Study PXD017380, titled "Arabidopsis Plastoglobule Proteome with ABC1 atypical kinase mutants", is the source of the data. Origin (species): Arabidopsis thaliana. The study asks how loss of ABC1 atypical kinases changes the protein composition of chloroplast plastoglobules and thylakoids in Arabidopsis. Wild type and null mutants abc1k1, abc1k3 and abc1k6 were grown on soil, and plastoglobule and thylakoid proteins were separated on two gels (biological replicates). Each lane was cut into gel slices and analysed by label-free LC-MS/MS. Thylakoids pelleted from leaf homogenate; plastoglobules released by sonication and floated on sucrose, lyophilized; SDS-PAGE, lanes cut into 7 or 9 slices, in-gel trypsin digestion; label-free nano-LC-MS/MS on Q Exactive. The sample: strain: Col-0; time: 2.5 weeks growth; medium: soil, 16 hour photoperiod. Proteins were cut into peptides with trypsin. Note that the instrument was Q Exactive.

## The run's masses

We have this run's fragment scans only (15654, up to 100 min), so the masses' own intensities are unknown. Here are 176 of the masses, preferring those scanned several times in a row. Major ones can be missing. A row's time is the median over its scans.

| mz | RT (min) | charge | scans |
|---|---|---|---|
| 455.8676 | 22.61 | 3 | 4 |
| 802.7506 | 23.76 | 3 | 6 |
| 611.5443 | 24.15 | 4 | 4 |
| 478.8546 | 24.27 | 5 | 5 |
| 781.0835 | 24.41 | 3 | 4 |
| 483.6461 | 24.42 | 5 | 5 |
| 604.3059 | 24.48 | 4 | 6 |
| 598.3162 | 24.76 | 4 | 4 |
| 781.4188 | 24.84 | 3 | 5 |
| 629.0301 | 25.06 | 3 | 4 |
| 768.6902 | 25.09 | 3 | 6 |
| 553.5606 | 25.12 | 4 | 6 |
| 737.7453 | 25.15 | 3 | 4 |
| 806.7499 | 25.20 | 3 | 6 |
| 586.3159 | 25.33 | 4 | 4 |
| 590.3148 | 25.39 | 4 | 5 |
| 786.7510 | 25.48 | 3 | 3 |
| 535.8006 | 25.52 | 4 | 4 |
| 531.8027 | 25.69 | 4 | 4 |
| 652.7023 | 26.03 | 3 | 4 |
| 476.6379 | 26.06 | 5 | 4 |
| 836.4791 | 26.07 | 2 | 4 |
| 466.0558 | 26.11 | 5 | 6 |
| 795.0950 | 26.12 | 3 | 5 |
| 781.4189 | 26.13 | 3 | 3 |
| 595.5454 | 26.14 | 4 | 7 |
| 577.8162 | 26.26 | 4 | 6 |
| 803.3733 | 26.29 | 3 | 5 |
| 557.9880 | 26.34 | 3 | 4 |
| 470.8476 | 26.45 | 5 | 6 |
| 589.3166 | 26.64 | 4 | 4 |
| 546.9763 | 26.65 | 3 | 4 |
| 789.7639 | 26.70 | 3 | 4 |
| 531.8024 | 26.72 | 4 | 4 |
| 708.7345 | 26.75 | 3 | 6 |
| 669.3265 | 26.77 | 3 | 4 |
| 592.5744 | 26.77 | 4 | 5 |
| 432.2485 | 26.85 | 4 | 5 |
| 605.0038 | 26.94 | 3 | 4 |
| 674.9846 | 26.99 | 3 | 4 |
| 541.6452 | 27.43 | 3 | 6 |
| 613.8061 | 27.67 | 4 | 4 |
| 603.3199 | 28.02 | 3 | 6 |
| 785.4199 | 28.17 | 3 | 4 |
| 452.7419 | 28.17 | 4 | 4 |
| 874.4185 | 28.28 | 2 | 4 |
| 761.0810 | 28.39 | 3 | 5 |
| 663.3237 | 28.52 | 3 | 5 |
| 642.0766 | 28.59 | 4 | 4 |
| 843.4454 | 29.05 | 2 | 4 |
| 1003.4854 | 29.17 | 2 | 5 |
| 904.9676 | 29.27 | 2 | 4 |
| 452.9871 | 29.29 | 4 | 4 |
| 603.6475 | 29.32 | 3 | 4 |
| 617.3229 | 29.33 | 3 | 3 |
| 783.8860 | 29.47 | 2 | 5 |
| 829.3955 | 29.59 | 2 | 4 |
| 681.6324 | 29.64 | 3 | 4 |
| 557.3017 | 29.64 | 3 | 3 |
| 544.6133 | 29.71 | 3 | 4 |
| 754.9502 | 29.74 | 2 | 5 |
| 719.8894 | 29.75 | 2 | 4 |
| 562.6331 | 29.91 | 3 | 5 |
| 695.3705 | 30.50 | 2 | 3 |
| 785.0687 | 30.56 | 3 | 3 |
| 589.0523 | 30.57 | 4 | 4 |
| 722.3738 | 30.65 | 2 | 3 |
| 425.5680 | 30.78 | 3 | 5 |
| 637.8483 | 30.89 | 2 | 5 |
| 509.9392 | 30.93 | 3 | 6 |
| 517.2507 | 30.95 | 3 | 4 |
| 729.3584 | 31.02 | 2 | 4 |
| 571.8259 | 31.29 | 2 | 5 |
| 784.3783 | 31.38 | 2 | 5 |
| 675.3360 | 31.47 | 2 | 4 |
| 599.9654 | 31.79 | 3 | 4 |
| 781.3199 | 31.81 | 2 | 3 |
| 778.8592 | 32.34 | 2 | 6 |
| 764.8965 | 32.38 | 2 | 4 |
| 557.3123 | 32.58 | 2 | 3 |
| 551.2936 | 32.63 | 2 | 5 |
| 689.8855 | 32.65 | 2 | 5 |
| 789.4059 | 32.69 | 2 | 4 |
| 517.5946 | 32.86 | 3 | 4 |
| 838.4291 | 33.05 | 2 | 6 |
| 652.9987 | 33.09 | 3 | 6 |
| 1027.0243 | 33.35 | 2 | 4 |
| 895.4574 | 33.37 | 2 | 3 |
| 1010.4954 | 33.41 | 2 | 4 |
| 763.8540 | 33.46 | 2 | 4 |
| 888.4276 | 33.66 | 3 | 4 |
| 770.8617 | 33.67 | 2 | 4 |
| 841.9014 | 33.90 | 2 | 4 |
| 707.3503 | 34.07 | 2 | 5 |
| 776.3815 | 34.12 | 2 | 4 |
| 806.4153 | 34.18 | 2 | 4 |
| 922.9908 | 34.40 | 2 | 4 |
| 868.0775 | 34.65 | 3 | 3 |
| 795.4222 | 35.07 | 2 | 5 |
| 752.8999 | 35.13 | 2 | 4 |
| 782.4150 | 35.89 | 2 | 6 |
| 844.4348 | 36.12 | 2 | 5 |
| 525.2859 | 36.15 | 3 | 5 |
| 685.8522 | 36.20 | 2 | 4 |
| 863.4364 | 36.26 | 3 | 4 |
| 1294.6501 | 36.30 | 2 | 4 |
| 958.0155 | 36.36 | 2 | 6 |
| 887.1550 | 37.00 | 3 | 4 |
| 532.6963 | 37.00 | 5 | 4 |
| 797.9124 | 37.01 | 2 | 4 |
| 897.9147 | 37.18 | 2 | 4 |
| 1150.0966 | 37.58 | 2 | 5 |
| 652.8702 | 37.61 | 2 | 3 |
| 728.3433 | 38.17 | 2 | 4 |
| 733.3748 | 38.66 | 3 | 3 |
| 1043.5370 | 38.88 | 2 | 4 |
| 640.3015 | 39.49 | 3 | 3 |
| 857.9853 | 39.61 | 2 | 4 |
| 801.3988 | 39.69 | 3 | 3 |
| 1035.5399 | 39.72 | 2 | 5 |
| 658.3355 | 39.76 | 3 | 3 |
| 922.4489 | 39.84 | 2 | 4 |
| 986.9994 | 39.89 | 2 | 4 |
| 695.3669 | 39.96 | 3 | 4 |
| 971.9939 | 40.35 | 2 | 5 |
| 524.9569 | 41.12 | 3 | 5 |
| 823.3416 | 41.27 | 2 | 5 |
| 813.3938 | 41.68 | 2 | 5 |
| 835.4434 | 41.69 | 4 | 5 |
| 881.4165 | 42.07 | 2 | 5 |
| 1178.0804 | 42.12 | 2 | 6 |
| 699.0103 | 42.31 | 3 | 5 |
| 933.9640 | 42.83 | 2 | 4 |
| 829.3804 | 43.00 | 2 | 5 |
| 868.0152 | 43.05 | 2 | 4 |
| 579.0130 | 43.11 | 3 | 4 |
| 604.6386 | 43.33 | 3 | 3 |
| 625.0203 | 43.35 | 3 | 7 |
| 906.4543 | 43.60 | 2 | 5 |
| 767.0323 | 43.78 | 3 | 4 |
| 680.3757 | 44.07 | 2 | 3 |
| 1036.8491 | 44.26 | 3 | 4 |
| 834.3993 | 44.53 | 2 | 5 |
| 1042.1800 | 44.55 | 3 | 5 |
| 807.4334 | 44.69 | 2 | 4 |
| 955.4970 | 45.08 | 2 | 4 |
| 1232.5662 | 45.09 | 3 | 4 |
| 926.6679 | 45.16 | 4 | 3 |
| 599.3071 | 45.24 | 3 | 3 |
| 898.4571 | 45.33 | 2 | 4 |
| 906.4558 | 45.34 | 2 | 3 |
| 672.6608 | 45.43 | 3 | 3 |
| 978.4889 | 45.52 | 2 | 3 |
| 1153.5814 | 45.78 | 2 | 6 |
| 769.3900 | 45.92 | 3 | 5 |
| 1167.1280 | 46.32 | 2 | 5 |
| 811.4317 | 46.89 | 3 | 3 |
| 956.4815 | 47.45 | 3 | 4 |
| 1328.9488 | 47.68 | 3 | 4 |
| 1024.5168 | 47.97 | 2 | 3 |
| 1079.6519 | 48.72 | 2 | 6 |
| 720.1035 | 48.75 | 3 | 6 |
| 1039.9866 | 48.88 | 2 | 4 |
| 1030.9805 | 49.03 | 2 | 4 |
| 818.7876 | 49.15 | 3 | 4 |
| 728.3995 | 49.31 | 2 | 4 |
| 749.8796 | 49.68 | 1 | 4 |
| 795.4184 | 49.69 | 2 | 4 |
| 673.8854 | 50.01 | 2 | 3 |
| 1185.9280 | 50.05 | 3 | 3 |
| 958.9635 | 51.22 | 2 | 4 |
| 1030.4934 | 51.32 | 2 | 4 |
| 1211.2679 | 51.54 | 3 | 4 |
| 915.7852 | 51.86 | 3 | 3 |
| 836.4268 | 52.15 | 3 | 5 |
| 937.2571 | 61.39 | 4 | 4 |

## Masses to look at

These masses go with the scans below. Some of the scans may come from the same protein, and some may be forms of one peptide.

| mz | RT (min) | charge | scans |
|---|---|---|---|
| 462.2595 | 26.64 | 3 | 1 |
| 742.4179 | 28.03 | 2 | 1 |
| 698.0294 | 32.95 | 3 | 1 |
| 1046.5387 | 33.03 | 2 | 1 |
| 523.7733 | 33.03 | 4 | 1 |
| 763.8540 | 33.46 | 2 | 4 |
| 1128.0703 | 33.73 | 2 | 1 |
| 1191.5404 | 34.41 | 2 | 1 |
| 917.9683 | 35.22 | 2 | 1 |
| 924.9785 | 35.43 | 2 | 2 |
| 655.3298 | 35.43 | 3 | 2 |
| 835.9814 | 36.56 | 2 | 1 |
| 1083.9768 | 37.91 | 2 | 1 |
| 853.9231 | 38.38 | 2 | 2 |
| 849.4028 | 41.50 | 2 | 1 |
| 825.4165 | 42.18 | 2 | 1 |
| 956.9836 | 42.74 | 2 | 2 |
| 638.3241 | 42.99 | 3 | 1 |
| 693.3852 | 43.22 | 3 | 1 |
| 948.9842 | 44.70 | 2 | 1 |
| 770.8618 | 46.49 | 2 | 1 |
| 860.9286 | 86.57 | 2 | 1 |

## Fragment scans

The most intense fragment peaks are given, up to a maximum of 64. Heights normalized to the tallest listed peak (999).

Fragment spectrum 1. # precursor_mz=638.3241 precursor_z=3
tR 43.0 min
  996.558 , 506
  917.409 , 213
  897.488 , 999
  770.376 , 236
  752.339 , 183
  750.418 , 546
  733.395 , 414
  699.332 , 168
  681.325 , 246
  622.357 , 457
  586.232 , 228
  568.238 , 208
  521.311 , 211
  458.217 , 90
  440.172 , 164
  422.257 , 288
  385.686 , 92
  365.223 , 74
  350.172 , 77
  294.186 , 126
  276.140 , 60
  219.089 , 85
What each peak is:
294.186 y2
365.223 y3
521.311 y5
568.238 b5-H2O
622.357 y6
681.325 b6-H2O
699.332 b6
733.395 y7-NH3
750.418 y7
770.376 b7
897.488 y8
917.409 b8
996.558 y9
Call: EEAQQLAM[Oxidation]VFQTVGAFK (99%)

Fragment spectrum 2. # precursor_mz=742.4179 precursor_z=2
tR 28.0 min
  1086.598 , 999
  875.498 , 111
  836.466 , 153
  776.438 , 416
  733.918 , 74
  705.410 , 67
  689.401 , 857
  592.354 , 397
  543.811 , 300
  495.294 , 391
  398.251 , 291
What each peak is:
495.294 b5
543.811 y11++
592.354 y6
689.401 y7
733.918 parent-NH3++
776.438 y8
875.498 y9
1086.598 b11
Call: VLANPNVSPPPPPGK (99%)

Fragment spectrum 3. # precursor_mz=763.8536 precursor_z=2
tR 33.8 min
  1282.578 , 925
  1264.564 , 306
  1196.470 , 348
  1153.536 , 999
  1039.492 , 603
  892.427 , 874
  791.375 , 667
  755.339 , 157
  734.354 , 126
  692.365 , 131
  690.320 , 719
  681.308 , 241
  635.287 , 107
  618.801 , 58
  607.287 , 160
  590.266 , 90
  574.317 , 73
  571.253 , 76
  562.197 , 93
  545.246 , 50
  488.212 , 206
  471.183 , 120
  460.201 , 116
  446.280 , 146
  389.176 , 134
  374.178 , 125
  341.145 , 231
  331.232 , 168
What each peak is:
331.232 y3
341.145 int. PEN
488.212 b4
574.317 y5
607.287 a5
635.287 b5
681.308 y12-H2O++
690.320 y12++
734.354 y6
755.339 parent-NH3++
791.375 y7
892.427 y8
1039.492 y9
1153.536 y10
1196.470 b10
1264.564 y11-H2O
1282.578 y11
Call: FPENFTGC[Carbamidomethyl]QDLAK (99%)

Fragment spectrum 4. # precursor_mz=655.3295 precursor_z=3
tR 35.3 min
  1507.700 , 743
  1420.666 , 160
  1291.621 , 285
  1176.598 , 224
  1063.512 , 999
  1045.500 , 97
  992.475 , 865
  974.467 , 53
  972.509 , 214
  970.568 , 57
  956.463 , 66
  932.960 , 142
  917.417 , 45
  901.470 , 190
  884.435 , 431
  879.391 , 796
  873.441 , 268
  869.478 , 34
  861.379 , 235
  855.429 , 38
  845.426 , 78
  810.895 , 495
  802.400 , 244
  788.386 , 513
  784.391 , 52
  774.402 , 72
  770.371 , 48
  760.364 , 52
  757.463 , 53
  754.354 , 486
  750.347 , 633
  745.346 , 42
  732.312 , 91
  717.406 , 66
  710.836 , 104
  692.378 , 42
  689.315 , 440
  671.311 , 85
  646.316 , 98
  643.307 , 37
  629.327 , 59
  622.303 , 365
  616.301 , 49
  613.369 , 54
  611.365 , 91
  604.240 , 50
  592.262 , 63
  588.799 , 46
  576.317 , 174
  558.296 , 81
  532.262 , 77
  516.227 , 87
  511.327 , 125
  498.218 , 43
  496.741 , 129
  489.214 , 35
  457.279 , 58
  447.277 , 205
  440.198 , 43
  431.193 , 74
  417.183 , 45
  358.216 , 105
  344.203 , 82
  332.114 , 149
What each peak is:
358.216 int. PFI
431.193 y7-H2O++
440.198 y7++
457.279 b4
489.214 int. C[Carbamidomethyl]E[Methyl]GK
496.741 y8++
532.262 y9++
588.799 y10++
622.303 y16+++
646.316 y11++
689.315 int. PFISED
710.836 y12++
745.346 y13-H2O++
750.347 y6
754.354 y13++
770.371 b7-H2O
788.386 b7
810.895 y14++
861.379 y7-H2O
879.391 y7
884.435 y15++
901.470 b8
932.960 y16++
972.509 b9
974.467 y8-H2O
992.475 y8
1045.500 y9-H2O
1063.512 y9
1176.598 y10
1291.621 y11
1420.666 y12
1507.700 y13
Call: VPFISEDIALEC[Carbamidomethyl]E[Methyl]GKDK (35%); VPFISEDIALEC[Carbamidomethyl]EGKD[Methyl]K (25%); VPFISEDIALEC[Carbamidomethyl]EGK[Methyl]DK (20%); other (20%)

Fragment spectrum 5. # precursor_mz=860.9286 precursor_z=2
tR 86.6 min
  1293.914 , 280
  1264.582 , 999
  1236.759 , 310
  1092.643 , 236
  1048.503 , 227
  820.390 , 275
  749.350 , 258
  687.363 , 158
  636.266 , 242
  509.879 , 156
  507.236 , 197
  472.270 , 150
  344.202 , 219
What each peak is:
344.202 b3
636.266 y5
749.350 y6
820.390 y7
1048.503 y9
1264.582 y11
Call: VPFISEDIALE[Methyl]C[Carbamidomethyl]EGK (20%); VPFISEDIALEC[Carbamidomethyl]E[Methyl]GK (20%); other (60%)

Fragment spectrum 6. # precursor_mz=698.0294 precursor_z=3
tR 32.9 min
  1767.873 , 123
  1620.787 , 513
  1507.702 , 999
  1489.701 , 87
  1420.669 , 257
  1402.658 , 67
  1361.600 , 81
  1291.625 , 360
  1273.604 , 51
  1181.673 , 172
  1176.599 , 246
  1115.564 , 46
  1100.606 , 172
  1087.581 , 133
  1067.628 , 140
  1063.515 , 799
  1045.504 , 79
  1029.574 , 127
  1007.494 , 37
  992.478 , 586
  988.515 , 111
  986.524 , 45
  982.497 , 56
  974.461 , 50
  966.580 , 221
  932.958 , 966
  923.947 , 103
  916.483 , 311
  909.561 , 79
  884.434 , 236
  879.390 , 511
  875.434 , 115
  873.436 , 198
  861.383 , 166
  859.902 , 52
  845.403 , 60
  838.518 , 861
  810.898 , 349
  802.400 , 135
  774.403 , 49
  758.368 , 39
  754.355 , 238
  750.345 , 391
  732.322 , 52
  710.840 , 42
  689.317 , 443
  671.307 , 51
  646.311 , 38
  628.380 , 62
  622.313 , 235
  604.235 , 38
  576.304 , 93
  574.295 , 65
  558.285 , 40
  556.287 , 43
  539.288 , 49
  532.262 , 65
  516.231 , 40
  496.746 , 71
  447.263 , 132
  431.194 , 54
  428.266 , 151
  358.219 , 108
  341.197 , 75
What each peak is:
431.194 y7-H2O++
447.263 y4
496.746 y8++
532.262 y9++
576.304 y5
622.313 y16+++
646.311 y11++
689.317 int. PFISED
710.840 y12++
750.345 y6
754.355 y13++
810.898 y14++
861.383 y7-H2O
875.434 y15-H2O++
879.390 y7
884.434 y15++
916.483 b8
923.947 y16-H2O++
932.958 y16++
974.461 y8-H2O
982.497 y17++
992.478 y8
1029.574 b9
1045.504 y9-H2O
1063.515 y9
1100.606 b10
1176.599 y10
1291.625 y11
1402.658 y12-H2O
1420.669 y12
1489.701 y13-H2O
1507.702 y13
1620.787 y14
Call: KVPFISEDIALEC[Propionamide]EGKDK (90%)

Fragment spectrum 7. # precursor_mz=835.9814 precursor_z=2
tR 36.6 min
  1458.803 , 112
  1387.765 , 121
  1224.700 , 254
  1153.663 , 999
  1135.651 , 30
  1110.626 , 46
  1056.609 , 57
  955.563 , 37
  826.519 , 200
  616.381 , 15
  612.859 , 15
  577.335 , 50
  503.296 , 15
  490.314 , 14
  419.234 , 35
What each peak is:
419.234 int. LAYA
503.296 y4
577.335 y10++
612.859 y11++
616.381 y5
826.519 y7
955.563 y8
1056.609 y9
1135.651 y10-H2O
1153.663 y10
1224.700 y11
1387.765 y12
1458.803 y13
Call: VLAYAPTEPILVQTR (99%)

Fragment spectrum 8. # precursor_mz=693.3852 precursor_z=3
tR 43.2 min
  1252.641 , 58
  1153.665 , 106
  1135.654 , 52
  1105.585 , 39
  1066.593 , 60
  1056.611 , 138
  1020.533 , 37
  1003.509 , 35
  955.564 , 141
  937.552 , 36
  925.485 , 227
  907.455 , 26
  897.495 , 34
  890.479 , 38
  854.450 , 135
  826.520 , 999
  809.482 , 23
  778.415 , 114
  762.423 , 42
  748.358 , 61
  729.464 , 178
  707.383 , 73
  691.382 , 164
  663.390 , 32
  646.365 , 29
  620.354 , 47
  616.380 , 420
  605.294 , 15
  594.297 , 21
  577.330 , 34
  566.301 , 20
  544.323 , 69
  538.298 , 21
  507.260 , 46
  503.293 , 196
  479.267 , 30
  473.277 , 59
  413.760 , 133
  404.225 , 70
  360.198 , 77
Against scan 7, the neutral mass is about 407.19 Da heavier. The peaks in common include that scan's y4, y5, y7, y8, y9, y10 and y10++.
What each peak is:
404.225 y3
413.760 y7++
473.277 int. PYVL
479.267 a4
503.293 y4
507.260 b4
577.330 y10++
616.380 y5
620.354 b5
663.390 a6
691.382 b6
707.383 int. PYVLAY
729.464 y6
809.482 y7-NH3
826.520 y7
854.450 b7
897.495 a8
925.485 b8
937.552 y8-H2O
955.564 y8
1056.611 y9
1105.585 b10-H2O
1135.654 y10-H2O
1153.665 y10
1252.641 b11
Call: FPYVLAYAPTEPILVQTR (99%)

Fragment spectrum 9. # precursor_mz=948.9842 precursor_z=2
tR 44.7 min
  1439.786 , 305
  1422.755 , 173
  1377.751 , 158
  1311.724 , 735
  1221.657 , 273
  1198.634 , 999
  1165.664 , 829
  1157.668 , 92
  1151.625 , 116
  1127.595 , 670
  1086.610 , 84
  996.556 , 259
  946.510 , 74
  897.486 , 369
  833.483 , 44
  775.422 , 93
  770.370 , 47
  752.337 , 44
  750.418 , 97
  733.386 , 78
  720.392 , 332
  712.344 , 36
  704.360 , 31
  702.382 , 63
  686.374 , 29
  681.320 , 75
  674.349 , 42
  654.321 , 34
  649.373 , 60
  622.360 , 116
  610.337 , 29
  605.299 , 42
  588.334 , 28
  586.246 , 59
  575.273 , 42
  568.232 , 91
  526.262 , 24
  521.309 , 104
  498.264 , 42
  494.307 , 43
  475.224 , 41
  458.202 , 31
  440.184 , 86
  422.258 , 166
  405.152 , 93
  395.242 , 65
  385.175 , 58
Relative to scan 1, the neutral mass is about 16.00 Da lighter. Recurring here: that scan's b7, y5, y6, y7, y8 and y9.
What each peak is:
440.184 b4-H2O
521.309 y5
586.246 b5
622.360 y6
681.320 b6-H2O
720.392 y13++
733.386 y7-NH3
750.418 y7
770.370 b7
775.422 y14-H2O++
897.486 y8
996.556 y9
1127.595 y10
1198.634 y11
1311.724 y12
1422.755 y13-NH3
1439.786 y13
Call: EEAQQLAMVFQTVGAFK (99%)

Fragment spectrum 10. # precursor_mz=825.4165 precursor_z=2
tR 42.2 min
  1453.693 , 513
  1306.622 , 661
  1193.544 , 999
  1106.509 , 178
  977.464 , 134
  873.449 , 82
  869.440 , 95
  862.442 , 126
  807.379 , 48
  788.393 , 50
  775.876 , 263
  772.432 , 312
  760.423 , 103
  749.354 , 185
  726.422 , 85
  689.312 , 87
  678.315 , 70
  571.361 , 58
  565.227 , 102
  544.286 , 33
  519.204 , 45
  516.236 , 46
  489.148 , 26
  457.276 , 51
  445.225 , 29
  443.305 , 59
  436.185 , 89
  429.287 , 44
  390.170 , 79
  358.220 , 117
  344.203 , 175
What each peak is:
344.203 b3
429.287 a4
436.185 y4
457.276 b4
565.227 y5
678.315 y6
689.312 int. PFISED
749.354 y7
775.876 y14++
788.393 b7
862.442 y8
977.464 y9
1106.509 y10
1193.544 y11
1306.622 y12
1453.693 y13
Call: VPFISEDIALECEGK (90%)

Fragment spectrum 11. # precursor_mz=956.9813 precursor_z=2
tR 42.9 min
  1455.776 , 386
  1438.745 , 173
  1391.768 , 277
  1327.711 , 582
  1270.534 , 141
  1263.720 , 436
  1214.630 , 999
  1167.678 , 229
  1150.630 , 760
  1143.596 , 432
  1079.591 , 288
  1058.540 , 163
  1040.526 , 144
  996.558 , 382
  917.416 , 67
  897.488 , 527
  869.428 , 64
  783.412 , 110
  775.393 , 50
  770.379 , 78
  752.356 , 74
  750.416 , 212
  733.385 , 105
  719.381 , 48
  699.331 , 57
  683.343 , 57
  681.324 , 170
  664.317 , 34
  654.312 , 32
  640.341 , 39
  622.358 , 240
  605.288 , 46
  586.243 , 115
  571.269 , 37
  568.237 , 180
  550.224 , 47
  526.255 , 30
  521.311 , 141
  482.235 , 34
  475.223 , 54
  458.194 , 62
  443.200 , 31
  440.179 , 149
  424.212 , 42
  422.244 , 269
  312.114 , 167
Same neutral mass as scan 1, at another charge and at about the same time. Shared peaks include scan 1's b6, b7, b8, y5, y6, y7, y8 and y9.
What each peak is:
312.114 b3-H2O
422.244 y4
440.179 b4-H2O
458.194 b4
521.311 y5
568.237 b5-H2O
586.243 b5
622.358 y6
681.324 b6-H2O
699.331 b6
719.381 y13-H2O++
733.385 y7-NH3
750.416 y7
752.356 b7-H2O
770.379 b7
783.412 y14-H2O++
897.488 y8
917.416 b8
996.558 y9
1079.591 y10-CH4SO
1143.596 y10
1150.630 y11-CH4SO
1214.630 y11
1263.720 y12-CH4SO
1327.711 y12
1391.768 y13-CH4SO
1438.745 y13-NH3
1455.776 y13
Call: EEAQQLAM[Oxidation]VFQTVGAFK (99%)

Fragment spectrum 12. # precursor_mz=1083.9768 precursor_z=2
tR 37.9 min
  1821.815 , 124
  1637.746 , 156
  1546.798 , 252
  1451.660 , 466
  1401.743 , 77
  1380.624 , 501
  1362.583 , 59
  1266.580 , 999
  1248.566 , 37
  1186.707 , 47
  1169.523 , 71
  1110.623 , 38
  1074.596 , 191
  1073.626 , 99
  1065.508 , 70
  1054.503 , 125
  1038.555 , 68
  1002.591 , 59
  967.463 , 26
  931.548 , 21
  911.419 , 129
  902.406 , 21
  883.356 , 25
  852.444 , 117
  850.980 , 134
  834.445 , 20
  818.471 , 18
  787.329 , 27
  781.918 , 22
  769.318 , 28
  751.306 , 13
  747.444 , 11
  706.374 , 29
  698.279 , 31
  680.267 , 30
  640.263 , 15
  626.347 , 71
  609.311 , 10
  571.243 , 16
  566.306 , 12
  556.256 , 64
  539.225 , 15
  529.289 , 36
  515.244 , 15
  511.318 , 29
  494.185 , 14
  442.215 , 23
What each peak is:
529.289 y4
556.256 int. PSWAN
609.311 y5-NH3
626.347 y5
698.279 b6-H2O
706.374 y6-NH3
769.318 b7-H2O
787.329 b7
852.444 y7
883.356 b8-H2O
902.406 y16-H2O++
911.419 y16++
967.463 y8
1054.503 y9
1169.523 y10
1248.566 y11-H2O
1266.580 y11
1380.624 y12
1451.660 y13
1637.746 y14
1821.815 y16
Call: ESEPSWANPDSDEPPPWAR (99%)

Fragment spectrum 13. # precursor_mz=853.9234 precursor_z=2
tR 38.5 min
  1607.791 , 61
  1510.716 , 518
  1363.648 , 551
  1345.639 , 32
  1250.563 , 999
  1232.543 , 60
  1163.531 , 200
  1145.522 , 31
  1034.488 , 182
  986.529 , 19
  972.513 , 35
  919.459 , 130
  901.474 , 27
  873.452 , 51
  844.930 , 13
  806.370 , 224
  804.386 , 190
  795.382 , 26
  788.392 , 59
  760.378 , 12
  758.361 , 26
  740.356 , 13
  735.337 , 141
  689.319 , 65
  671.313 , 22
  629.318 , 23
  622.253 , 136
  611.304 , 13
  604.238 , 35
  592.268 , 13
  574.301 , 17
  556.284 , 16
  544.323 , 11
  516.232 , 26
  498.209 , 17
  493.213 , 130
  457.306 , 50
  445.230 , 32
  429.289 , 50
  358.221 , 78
Against scan 10, this peptide measures about 57.01 Da heavier. Shared peaks include that scan's b7. Shifted by that mass: scan 10's y5 to 622.253, y6 to 735.337, y7 to 806.370, y8 to 919.459, y9 to 1034.488.
What each peak is:
493.213 y4
544.323 b5
604.238 y5-H2O
622.253 y5
689.319 int. PFISED
735.337 y6
788.392 b7
795.382 y14-H2O++
804.386 y14++
806.370 y7
901.474 b8
919.459 y8
972.513 b9
1034.488 y9
1145.522 y10-H2O
1163.531 y10
1232.543 y11-H2O
1250.563 y11
1345.639 y12-H2O
1363.648 y12
1510.716 y13
Call: VPFISEDIALEC[Carbamidomethyl]EGK (99%)

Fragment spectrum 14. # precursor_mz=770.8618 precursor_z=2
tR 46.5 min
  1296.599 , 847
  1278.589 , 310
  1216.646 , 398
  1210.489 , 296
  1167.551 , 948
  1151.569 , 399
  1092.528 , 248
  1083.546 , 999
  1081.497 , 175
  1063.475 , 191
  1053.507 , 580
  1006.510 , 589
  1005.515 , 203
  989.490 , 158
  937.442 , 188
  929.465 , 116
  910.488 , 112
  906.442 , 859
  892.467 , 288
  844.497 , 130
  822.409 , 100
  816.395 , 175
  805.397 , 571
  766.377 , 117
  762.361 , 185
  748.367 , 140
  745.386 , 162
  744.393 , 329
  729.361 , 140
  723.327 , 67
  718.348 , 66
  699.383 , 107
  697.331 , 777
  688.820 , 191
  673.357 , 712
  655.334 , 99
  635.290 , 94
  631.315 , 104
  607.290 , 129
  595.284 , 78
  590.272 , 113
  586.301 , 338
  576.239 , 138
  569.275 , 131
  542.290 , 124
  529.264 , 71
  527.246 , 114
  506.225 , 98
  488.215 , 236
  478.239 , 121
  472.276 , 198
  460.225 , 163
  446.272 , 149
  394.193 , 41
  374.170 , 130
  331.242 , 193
What each peak is: no ion series assigned
Call: no peptide assigned

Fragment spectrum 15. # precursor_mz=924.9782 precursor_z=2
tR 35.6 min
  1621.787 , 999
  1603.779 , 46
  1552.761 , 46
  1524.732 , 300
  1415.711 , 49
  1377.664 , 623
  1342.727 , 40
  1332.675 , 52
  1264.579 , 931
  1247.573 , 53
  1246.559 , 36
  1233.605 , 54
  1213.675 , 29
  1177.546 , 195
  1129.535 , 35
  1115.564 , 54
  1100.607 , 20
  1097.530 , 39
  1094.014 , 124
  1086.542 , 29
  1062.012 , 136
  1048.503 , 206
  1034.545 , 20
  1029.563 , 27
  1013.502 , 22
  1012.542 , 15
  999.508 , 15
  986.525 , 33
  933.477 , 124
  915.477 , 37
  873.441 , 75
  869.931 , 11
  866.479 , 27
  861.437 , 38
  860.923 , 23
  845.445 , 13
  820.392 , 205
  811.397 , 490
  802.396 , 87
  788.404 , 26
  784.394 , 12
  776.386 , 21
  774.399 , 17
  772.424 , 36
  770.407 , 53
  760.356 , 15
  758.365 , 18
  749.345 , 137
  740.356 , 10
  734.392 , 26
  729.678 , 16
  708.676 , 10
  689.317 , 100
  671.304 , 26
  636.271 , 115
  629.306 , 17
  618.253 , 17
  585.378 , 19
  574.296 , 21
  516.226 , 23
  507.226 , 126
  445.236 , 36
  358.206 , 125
Against scan 6, the neutral mass is about 243.12 Da lighter. The peaks in common include scan 6's b9 and b10. Shifted by that mass: scan 6's y6 to 507.226 (y4 here), y7 to 636.271 (y5 here), y9 to 820.392 (y7 here), y10 to 933.477 (y8 here), y11 to 1048.503 (y9 here).
What each peak is:
507.226 y4
585.378 b5
618.253 y5-H2O
636.271 y5
689.317 int. PFISED
802.396 y14-H2O++
811.397 y14++
820.392 y7
860.923 y15++
933.477 y8
1012.542 b9-NH3
1029.563 b9
1048.503 y9
1100.607 b10
1177.546 y10
1246.559 y11-H2O
1247.573 y11-H2O isotope
1264.579 y11
1342.727 b12
1377.664 y12
1524.732 y13
1603.779 y14-H2O
1621.787 y14
Call: KVPFISEDIALEC[Carbamidomethyl]E[Methyl]GK (85%); other (15%)

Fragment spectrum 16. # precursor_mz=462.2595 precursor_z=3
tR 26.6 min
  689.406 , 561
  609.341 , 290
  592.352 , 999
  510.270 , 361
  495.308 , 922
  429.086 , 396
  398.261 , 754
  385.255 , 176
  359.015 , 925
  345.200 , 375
What each peak is:
345.200 y7++
510.270 b5
592.352 y6
609.341 b6
689.406 y7
Call: LANPNVSPPPPPGK (90%)

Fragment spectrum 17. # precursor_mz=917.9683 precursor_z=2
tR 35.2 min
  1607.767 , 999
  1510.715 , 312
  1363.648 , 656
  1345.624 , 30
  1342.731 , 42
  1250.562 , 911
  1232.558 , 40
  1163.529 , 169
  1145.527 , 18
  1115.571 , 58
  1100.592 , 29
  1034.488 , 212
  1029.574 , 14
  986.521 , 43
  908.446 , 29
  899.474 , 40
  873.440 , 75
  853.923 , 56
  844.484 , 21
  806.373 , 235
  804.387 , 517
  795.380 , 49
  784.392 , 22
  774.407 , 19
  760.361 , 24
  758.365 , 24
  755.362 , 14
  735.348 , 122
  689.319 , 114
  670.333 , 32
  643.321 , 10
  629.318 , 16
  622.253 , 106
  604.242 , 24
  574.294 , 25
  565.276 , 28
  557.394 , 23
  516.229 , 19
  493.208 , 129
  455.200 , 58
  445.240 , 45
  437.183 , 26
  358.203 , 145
Compared with scan 15, this peptide measures about 14.02 Da lighter. Recurring here: scan 15's b9 and b12. Moved by the same mass: scan 15's y4 to 493.208, y5 to 622.253, y7 to 806.373, y9 to 1034.488, y10 to 1163.529.
What each peak is:
493.208 y4
604.242 y5-H2O
622.253 y5
689.319 int. PFISED
795.380 y14-H2O++
804.387 y14++
806.373 y7
853.923 y15++
1029.574 b9
1034.488 y9
1145.527 y10-H2O
1163.529 y10
1232.558 y11-H2O
1250.562 y11
1342.731 b12
1345.624 y12-H2O
1363.648 y12
1510.715 y13
1607.767 y14
Call: KVPFISEDIALEC[Carbamidomethyl]EGK (99%)

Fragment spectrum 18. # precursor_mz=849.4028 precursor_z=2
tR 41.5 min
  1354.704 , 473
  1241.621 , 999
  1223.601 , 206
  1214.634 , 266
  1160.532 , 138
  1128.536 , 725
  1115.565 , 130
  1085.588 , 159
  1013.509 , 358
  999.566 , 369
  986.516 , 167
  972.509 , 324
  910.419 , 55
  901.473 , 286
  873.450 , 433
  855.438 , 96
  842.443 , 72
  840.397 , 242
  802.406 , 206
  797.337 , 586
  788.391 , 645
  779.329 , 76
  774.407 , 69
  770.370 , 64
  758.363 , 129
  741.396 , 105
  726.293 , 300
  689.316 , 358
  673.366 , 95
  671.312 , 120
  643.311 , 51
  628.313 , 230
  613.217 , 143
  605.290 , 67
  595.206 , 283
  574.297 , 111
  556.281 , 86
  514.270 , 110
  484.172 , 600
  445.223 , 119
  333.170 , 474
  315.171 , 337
What each peak is: no ion series assigned
Call: not identified

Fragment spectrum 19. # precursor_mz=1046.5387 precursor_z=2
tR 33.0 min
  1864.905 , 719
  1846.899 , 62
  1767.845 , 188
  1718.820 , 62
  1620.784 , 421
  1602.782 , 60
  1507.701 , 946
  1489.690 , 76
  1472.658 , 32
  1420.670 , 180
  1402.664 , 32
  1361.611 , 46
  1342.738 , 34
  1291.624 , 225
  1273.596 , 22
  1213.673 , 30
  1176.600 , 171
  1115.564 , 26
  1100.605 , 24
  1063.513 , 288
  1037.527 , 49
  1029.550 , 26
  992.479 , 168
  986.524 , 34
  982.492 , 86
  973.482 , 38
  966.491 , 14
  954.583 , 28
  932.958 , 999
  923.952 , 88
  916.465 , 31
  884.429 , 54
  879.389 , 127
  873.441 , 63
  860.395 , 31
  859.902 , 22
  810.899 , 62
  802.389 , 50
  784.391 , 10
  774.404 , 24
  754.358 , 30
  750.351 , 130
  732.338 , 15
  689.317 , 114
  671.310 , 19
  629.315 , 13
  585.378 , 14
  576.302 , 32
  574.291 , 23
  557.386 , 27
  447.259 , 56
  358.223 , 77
The same neutral mass as scan 6, at another charge and at about the same time. Recurring here: scan 6's y12, y13, y13++, y14, y14++, y15++, y16++ and y17++.
What each peak is:
447.259 y4
557.386 a5
574.291 int. PFISE
576.302 y5
585.378 b5
689.317 int. PFISED
732.338 y6-H2O
750.351 y6
754.358 y13++
802.389 y14-NH3++
810.899 y14++
879.389 y7
884.429 y15++
923.952 y16-H2O++
932.958 y16++
973.482 b17++
982.492 y17++
992.479 y8
1037.527 parent-H2O++
1063.513 y9
1100.605 b10
1176.600 y10
1291.624 y11
1342.738 b12
1402.664 y12-H2O
1420.670 y12
1489.690 y13-H2O
1507.701 y13
1602.782 y14-H2O
1620.784 y14
1767.845 y15
1846.899 y16-H2O
1864.905 y16
Call: KVPFISEDIALEC[Propionamide]EGKDK (90%)

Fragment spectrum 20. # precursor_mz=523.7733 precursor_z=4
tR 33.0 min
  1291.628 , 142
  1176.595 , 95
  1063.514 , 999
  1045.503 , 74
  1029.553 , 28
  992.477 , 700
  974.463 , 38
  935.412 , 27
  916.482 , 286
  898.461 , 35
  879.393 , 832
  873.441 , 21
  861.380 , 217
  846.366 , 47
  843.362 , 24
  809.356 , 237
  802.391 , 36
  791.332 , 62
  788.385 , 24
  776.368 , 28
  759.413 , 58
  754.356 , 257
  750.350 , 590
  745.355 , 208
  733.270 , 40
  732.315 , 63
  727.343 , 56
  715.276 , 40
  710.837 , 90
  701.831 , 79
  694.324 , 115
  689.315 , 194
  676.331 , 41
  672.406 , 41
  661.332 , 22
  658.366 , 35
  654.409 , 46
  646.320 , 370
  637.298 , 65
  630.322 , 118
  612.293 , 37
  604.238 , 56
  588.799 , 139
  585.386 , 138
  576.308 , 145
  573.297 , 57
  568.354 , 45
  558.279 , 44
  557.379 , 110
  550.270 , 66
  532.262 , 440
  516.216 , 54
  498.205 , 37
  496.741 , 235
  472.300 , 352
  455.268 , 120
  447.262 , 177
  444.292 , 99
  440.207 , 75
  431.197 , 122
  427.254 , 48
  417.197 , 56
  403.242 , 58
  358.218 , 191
The same neutral mass as scan 19, in a different charge state and at about the same time. Recurring here: scan 19's y5, y6, y7, y8, y9, y10, y11 and y13++.
What each peak is:
431.197 y7-H2O++
440.207 y7++
447.262 y4
455.268 b4-NH3
472.300 b4
496.741 y8++
532.262 y9++
568.354 b5-NH3
576.308 y5
585.386 b5
588.799 y10++
646.320 y11++
654.409 b6-H2O
672.406 b6
689.315 int. PFISED
701.831 y12-H2O++
710.837 y12++
745.355 y13-H2O++
750.350 y6
754.356 y13++
802.391 y14-NH3++
861.380 y7-H2O
879.393 y7
898.461 b8-H2O
916.482 b8
974.463 y8-H2O
992.477 y8
1029.553 b9
1045.503 y9-H2O
1063.514 y9
1176.595 y10
1291.628 y11
Call: KVPFISEDIALEC[Propionamide]EGKDK (90%)

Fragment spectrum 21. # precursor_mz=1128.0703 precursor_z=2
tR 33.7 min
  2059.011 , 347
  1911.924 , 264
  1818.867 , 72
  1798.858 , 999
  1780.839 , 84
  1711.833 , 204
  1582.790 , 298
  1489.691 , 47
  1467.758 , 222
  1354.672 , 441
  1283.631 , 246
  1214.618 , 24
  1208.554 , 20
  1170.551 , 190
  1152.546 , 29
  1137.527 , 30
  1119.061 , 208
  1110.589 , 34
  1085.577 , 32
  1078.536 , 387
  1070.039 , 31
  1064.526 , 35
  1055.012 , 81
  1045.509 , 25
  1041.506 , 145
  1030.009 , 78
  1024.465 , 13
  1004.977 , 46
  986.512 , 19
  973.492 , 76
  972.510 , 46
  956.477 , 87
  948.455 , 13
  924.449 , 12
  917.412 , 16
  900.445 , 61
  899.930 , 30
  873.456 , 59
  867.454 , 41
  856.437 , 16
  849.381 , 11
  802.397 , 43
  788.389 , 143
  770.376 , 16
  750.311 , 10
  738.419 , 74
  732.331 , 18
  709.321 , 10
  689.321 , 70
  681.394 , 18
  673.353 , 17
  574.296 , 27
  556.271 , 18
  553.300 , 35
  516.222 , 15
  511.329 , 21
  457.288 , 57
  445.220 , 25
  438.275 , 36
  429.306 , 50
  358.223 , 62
Relative to scan 13, this peptide measures about 548.29 Da heavier. The peaks in common include scan 13's b7 and b9. Shifted by that mass: that scan's y4 to 1041.506 (y8 here), y5 to 1170.551 (y9 here), y6 to 1283.631 (y10 here), y7 to 1354.672 (y11 here), y8 to 1467.758 (y12 here).
What each peak is:
438.275 y3
457.288 b4
553.300 y4
673.353 b6
681.394 y5
689.321 int. PFISED
738.419 y6
770.376 b7-H2O
788.389 b7
867.454 y7
899.930 y15++
900.445 b16-H2O++
956.477 y16++
972.510 b9
973.492 b17++
1024.465 y8-NH3
1030.009 y17++
1041.506 y8
1055.012 b18++
1070.039 y18-NH3++
1078.536 y18++
1085.577 b10
1119.061 parent-H2O++
1152.546 y9-H2O
1170.551 y9
1214.618 b11
1283.631 y10
1354.672 y11
1467.758 y12
1582.790 y13
1711.833 y14
1780.839 y15-H2O
1798.858 y15
1911.924 y16
2059.011 y17
Call: VPFISEDIALEC[Propionamide]EGKDKYK (90%)

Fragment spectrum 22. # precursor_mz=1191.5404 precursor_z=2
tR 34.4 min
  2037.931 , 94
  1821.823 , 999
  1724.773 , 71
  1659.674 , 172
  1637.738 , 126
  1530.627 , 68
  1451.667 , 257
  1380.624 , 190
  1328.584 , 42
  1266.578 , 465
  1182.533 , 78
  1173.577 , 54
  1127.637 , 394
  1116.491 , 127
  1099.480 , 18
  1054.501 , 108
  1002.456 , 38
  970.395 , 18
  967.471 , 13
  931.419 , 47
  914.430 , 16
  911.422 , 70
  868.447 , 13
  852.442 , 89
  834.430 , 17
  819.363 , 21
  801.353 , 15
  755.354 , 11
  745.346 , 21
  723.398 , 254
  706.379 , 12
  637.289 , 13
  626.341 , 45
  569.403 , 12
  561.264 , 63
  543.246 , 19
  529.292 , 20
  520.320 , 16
Compared with scan 12, this peptide measures about 215.13 Da heavier. The peaks in common include scan 12's y8, y9, y11, y12, y13, y14, y16 and y16++. Shifted by that mass: that scan's b7 to 1002.456 (b9 here).
What each peak is:
529.292 y4
543.246 b5-H2O
626.341 y5
706.379 y6-NH3
723.398 y6
745.346 b7
819.363 y14++
834.430 y7-H2O
852.442 y7
911.422 y16++
931.419 b8
967.471 y8
1002.456 b9
1054.501 y9
1099.480 b10-NH3
1116.491 b10
1182.533 parent-H2O++
1266.578 y11
1328.584 b12
1380.624 y12
1451.667 y13
1530.627 b14
1637.738 y14
1659.674 b15
1724.773 y15
1821.823 y16
2037.931 y18
Call: SKESEPSWANPDSDEPPPWAR (99%)

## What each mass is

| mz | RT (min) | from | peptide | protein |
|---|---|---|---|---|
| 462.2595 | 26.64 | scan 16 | LANPNVSPPPPPGK | hypothetical protein (A0A7G2F1K9) |
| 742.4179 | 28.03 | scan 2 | VLANPNVSPPPPPGK | hypothetical protein (A0A7G2F1K9) |
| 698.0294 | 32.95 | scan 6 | KVPFISEDIALEC[Propionamide]EGKDK | PSAN |
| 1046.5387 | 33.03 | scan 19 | KVPFISEDIALEC[Propionamide]EGKDK | PSAN |
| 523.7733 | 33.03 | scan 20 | KVPFISEDIALEC[Propionamide]EGKDK | PSAN |
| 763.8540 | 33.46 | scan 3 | FPENFTGC[Carbamidomethyl]QDLAK | PSAN |
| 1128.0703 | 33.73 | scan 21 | VPFISEDIALEC[Propionamide]EGKDKYK | PSAN |
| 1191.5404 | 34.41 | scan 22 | SKESEPSWANPDSDEPPPWAR | Transmembrane protein (A0A5S9XJV4) |
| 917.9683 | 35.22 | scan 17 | KVPFISEDIALEC[Carbamidomethyl]EGK | PSAN |
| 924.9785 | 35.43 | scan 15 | KVPFISEDIALEC[Carbamidomethyl]E[Methyl]GK | PSAN |
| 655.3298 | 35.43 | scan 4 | VPFISEDIALEC[Carbamidomethyl]E[Methyl]GKDK (site uncertain) | PSAN |
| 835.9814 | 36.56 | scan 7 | VLAYAPTEPILVQTR | CCB3 |
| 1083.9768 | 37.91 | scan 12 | ESEPSWANPDSDEPPPWAR | Transmembrane protein (A0A5S9XJV4) |
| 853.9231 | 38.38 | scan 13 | VPFISEDIALEC[Carbamidomethyl]EGK | PSAN |
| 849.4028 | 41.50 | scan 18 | not assigned | - |
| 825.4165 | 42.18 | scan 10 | VPFISEDIALECEGK | PSAN |
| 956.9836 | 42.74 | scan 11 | EEAQQLAM[Oxidation]VFQTVGAFK | Large ribosomal subunit protein bL9c (A0A7G2EQ94) |
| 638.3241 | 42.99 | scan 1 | EEAQQLAM[Oxidation]VFQTVGAFK | Large ribosomal subunit protein bL9c (A0A7G2EQ94) |
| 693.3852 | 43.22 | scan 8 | FPYVLAYAPTEPILVQTR | CCB3 |
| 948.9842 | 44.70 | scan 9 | EEAQQLAMVFQTVGAFK | Large ribosomal subunit protein bL9c (A0A7G2EQ94) |
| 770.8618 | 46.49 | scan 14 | not assigned | - |
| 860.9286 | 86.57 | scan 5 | VPFISEDIALE[Methyl]C[Carbamidomethyl]EGK (only a guess) | PSAN, if the peptide is right |

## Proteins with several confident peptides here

- Scans 2 and 16: 2 peptides of hypothetical protein (AT9943_LOCUS16906, A0A7G2F1K9). These scans cover residues 346-360 of its 443 residues.
- Scans 3, 4, 6, 10, 13, 15, 17, 19, 20 and 21: 6 peptides of Photosystem I reaction center subunit N, chloroplastic (PSAN, P49107). These scans cover residues 128-140 and 143-162 of its 171 residues. Scan 5 may belong here too.
- Scans 7 and 8: 2 peptides of Protein COFACTOR ASSEMBLY OF COMPLEX C SUBUNIT B CCB3, chloroplastic (CCB3, Q8RWM7). These scans cover residues 114-131 of its 174 residues.
- Scans 12 and 22: 2 peptides of Transmembrane protein (C24_LOCUS15394, A0A5S9XJV4). These scans cover residues 67-87 of its 181 residues.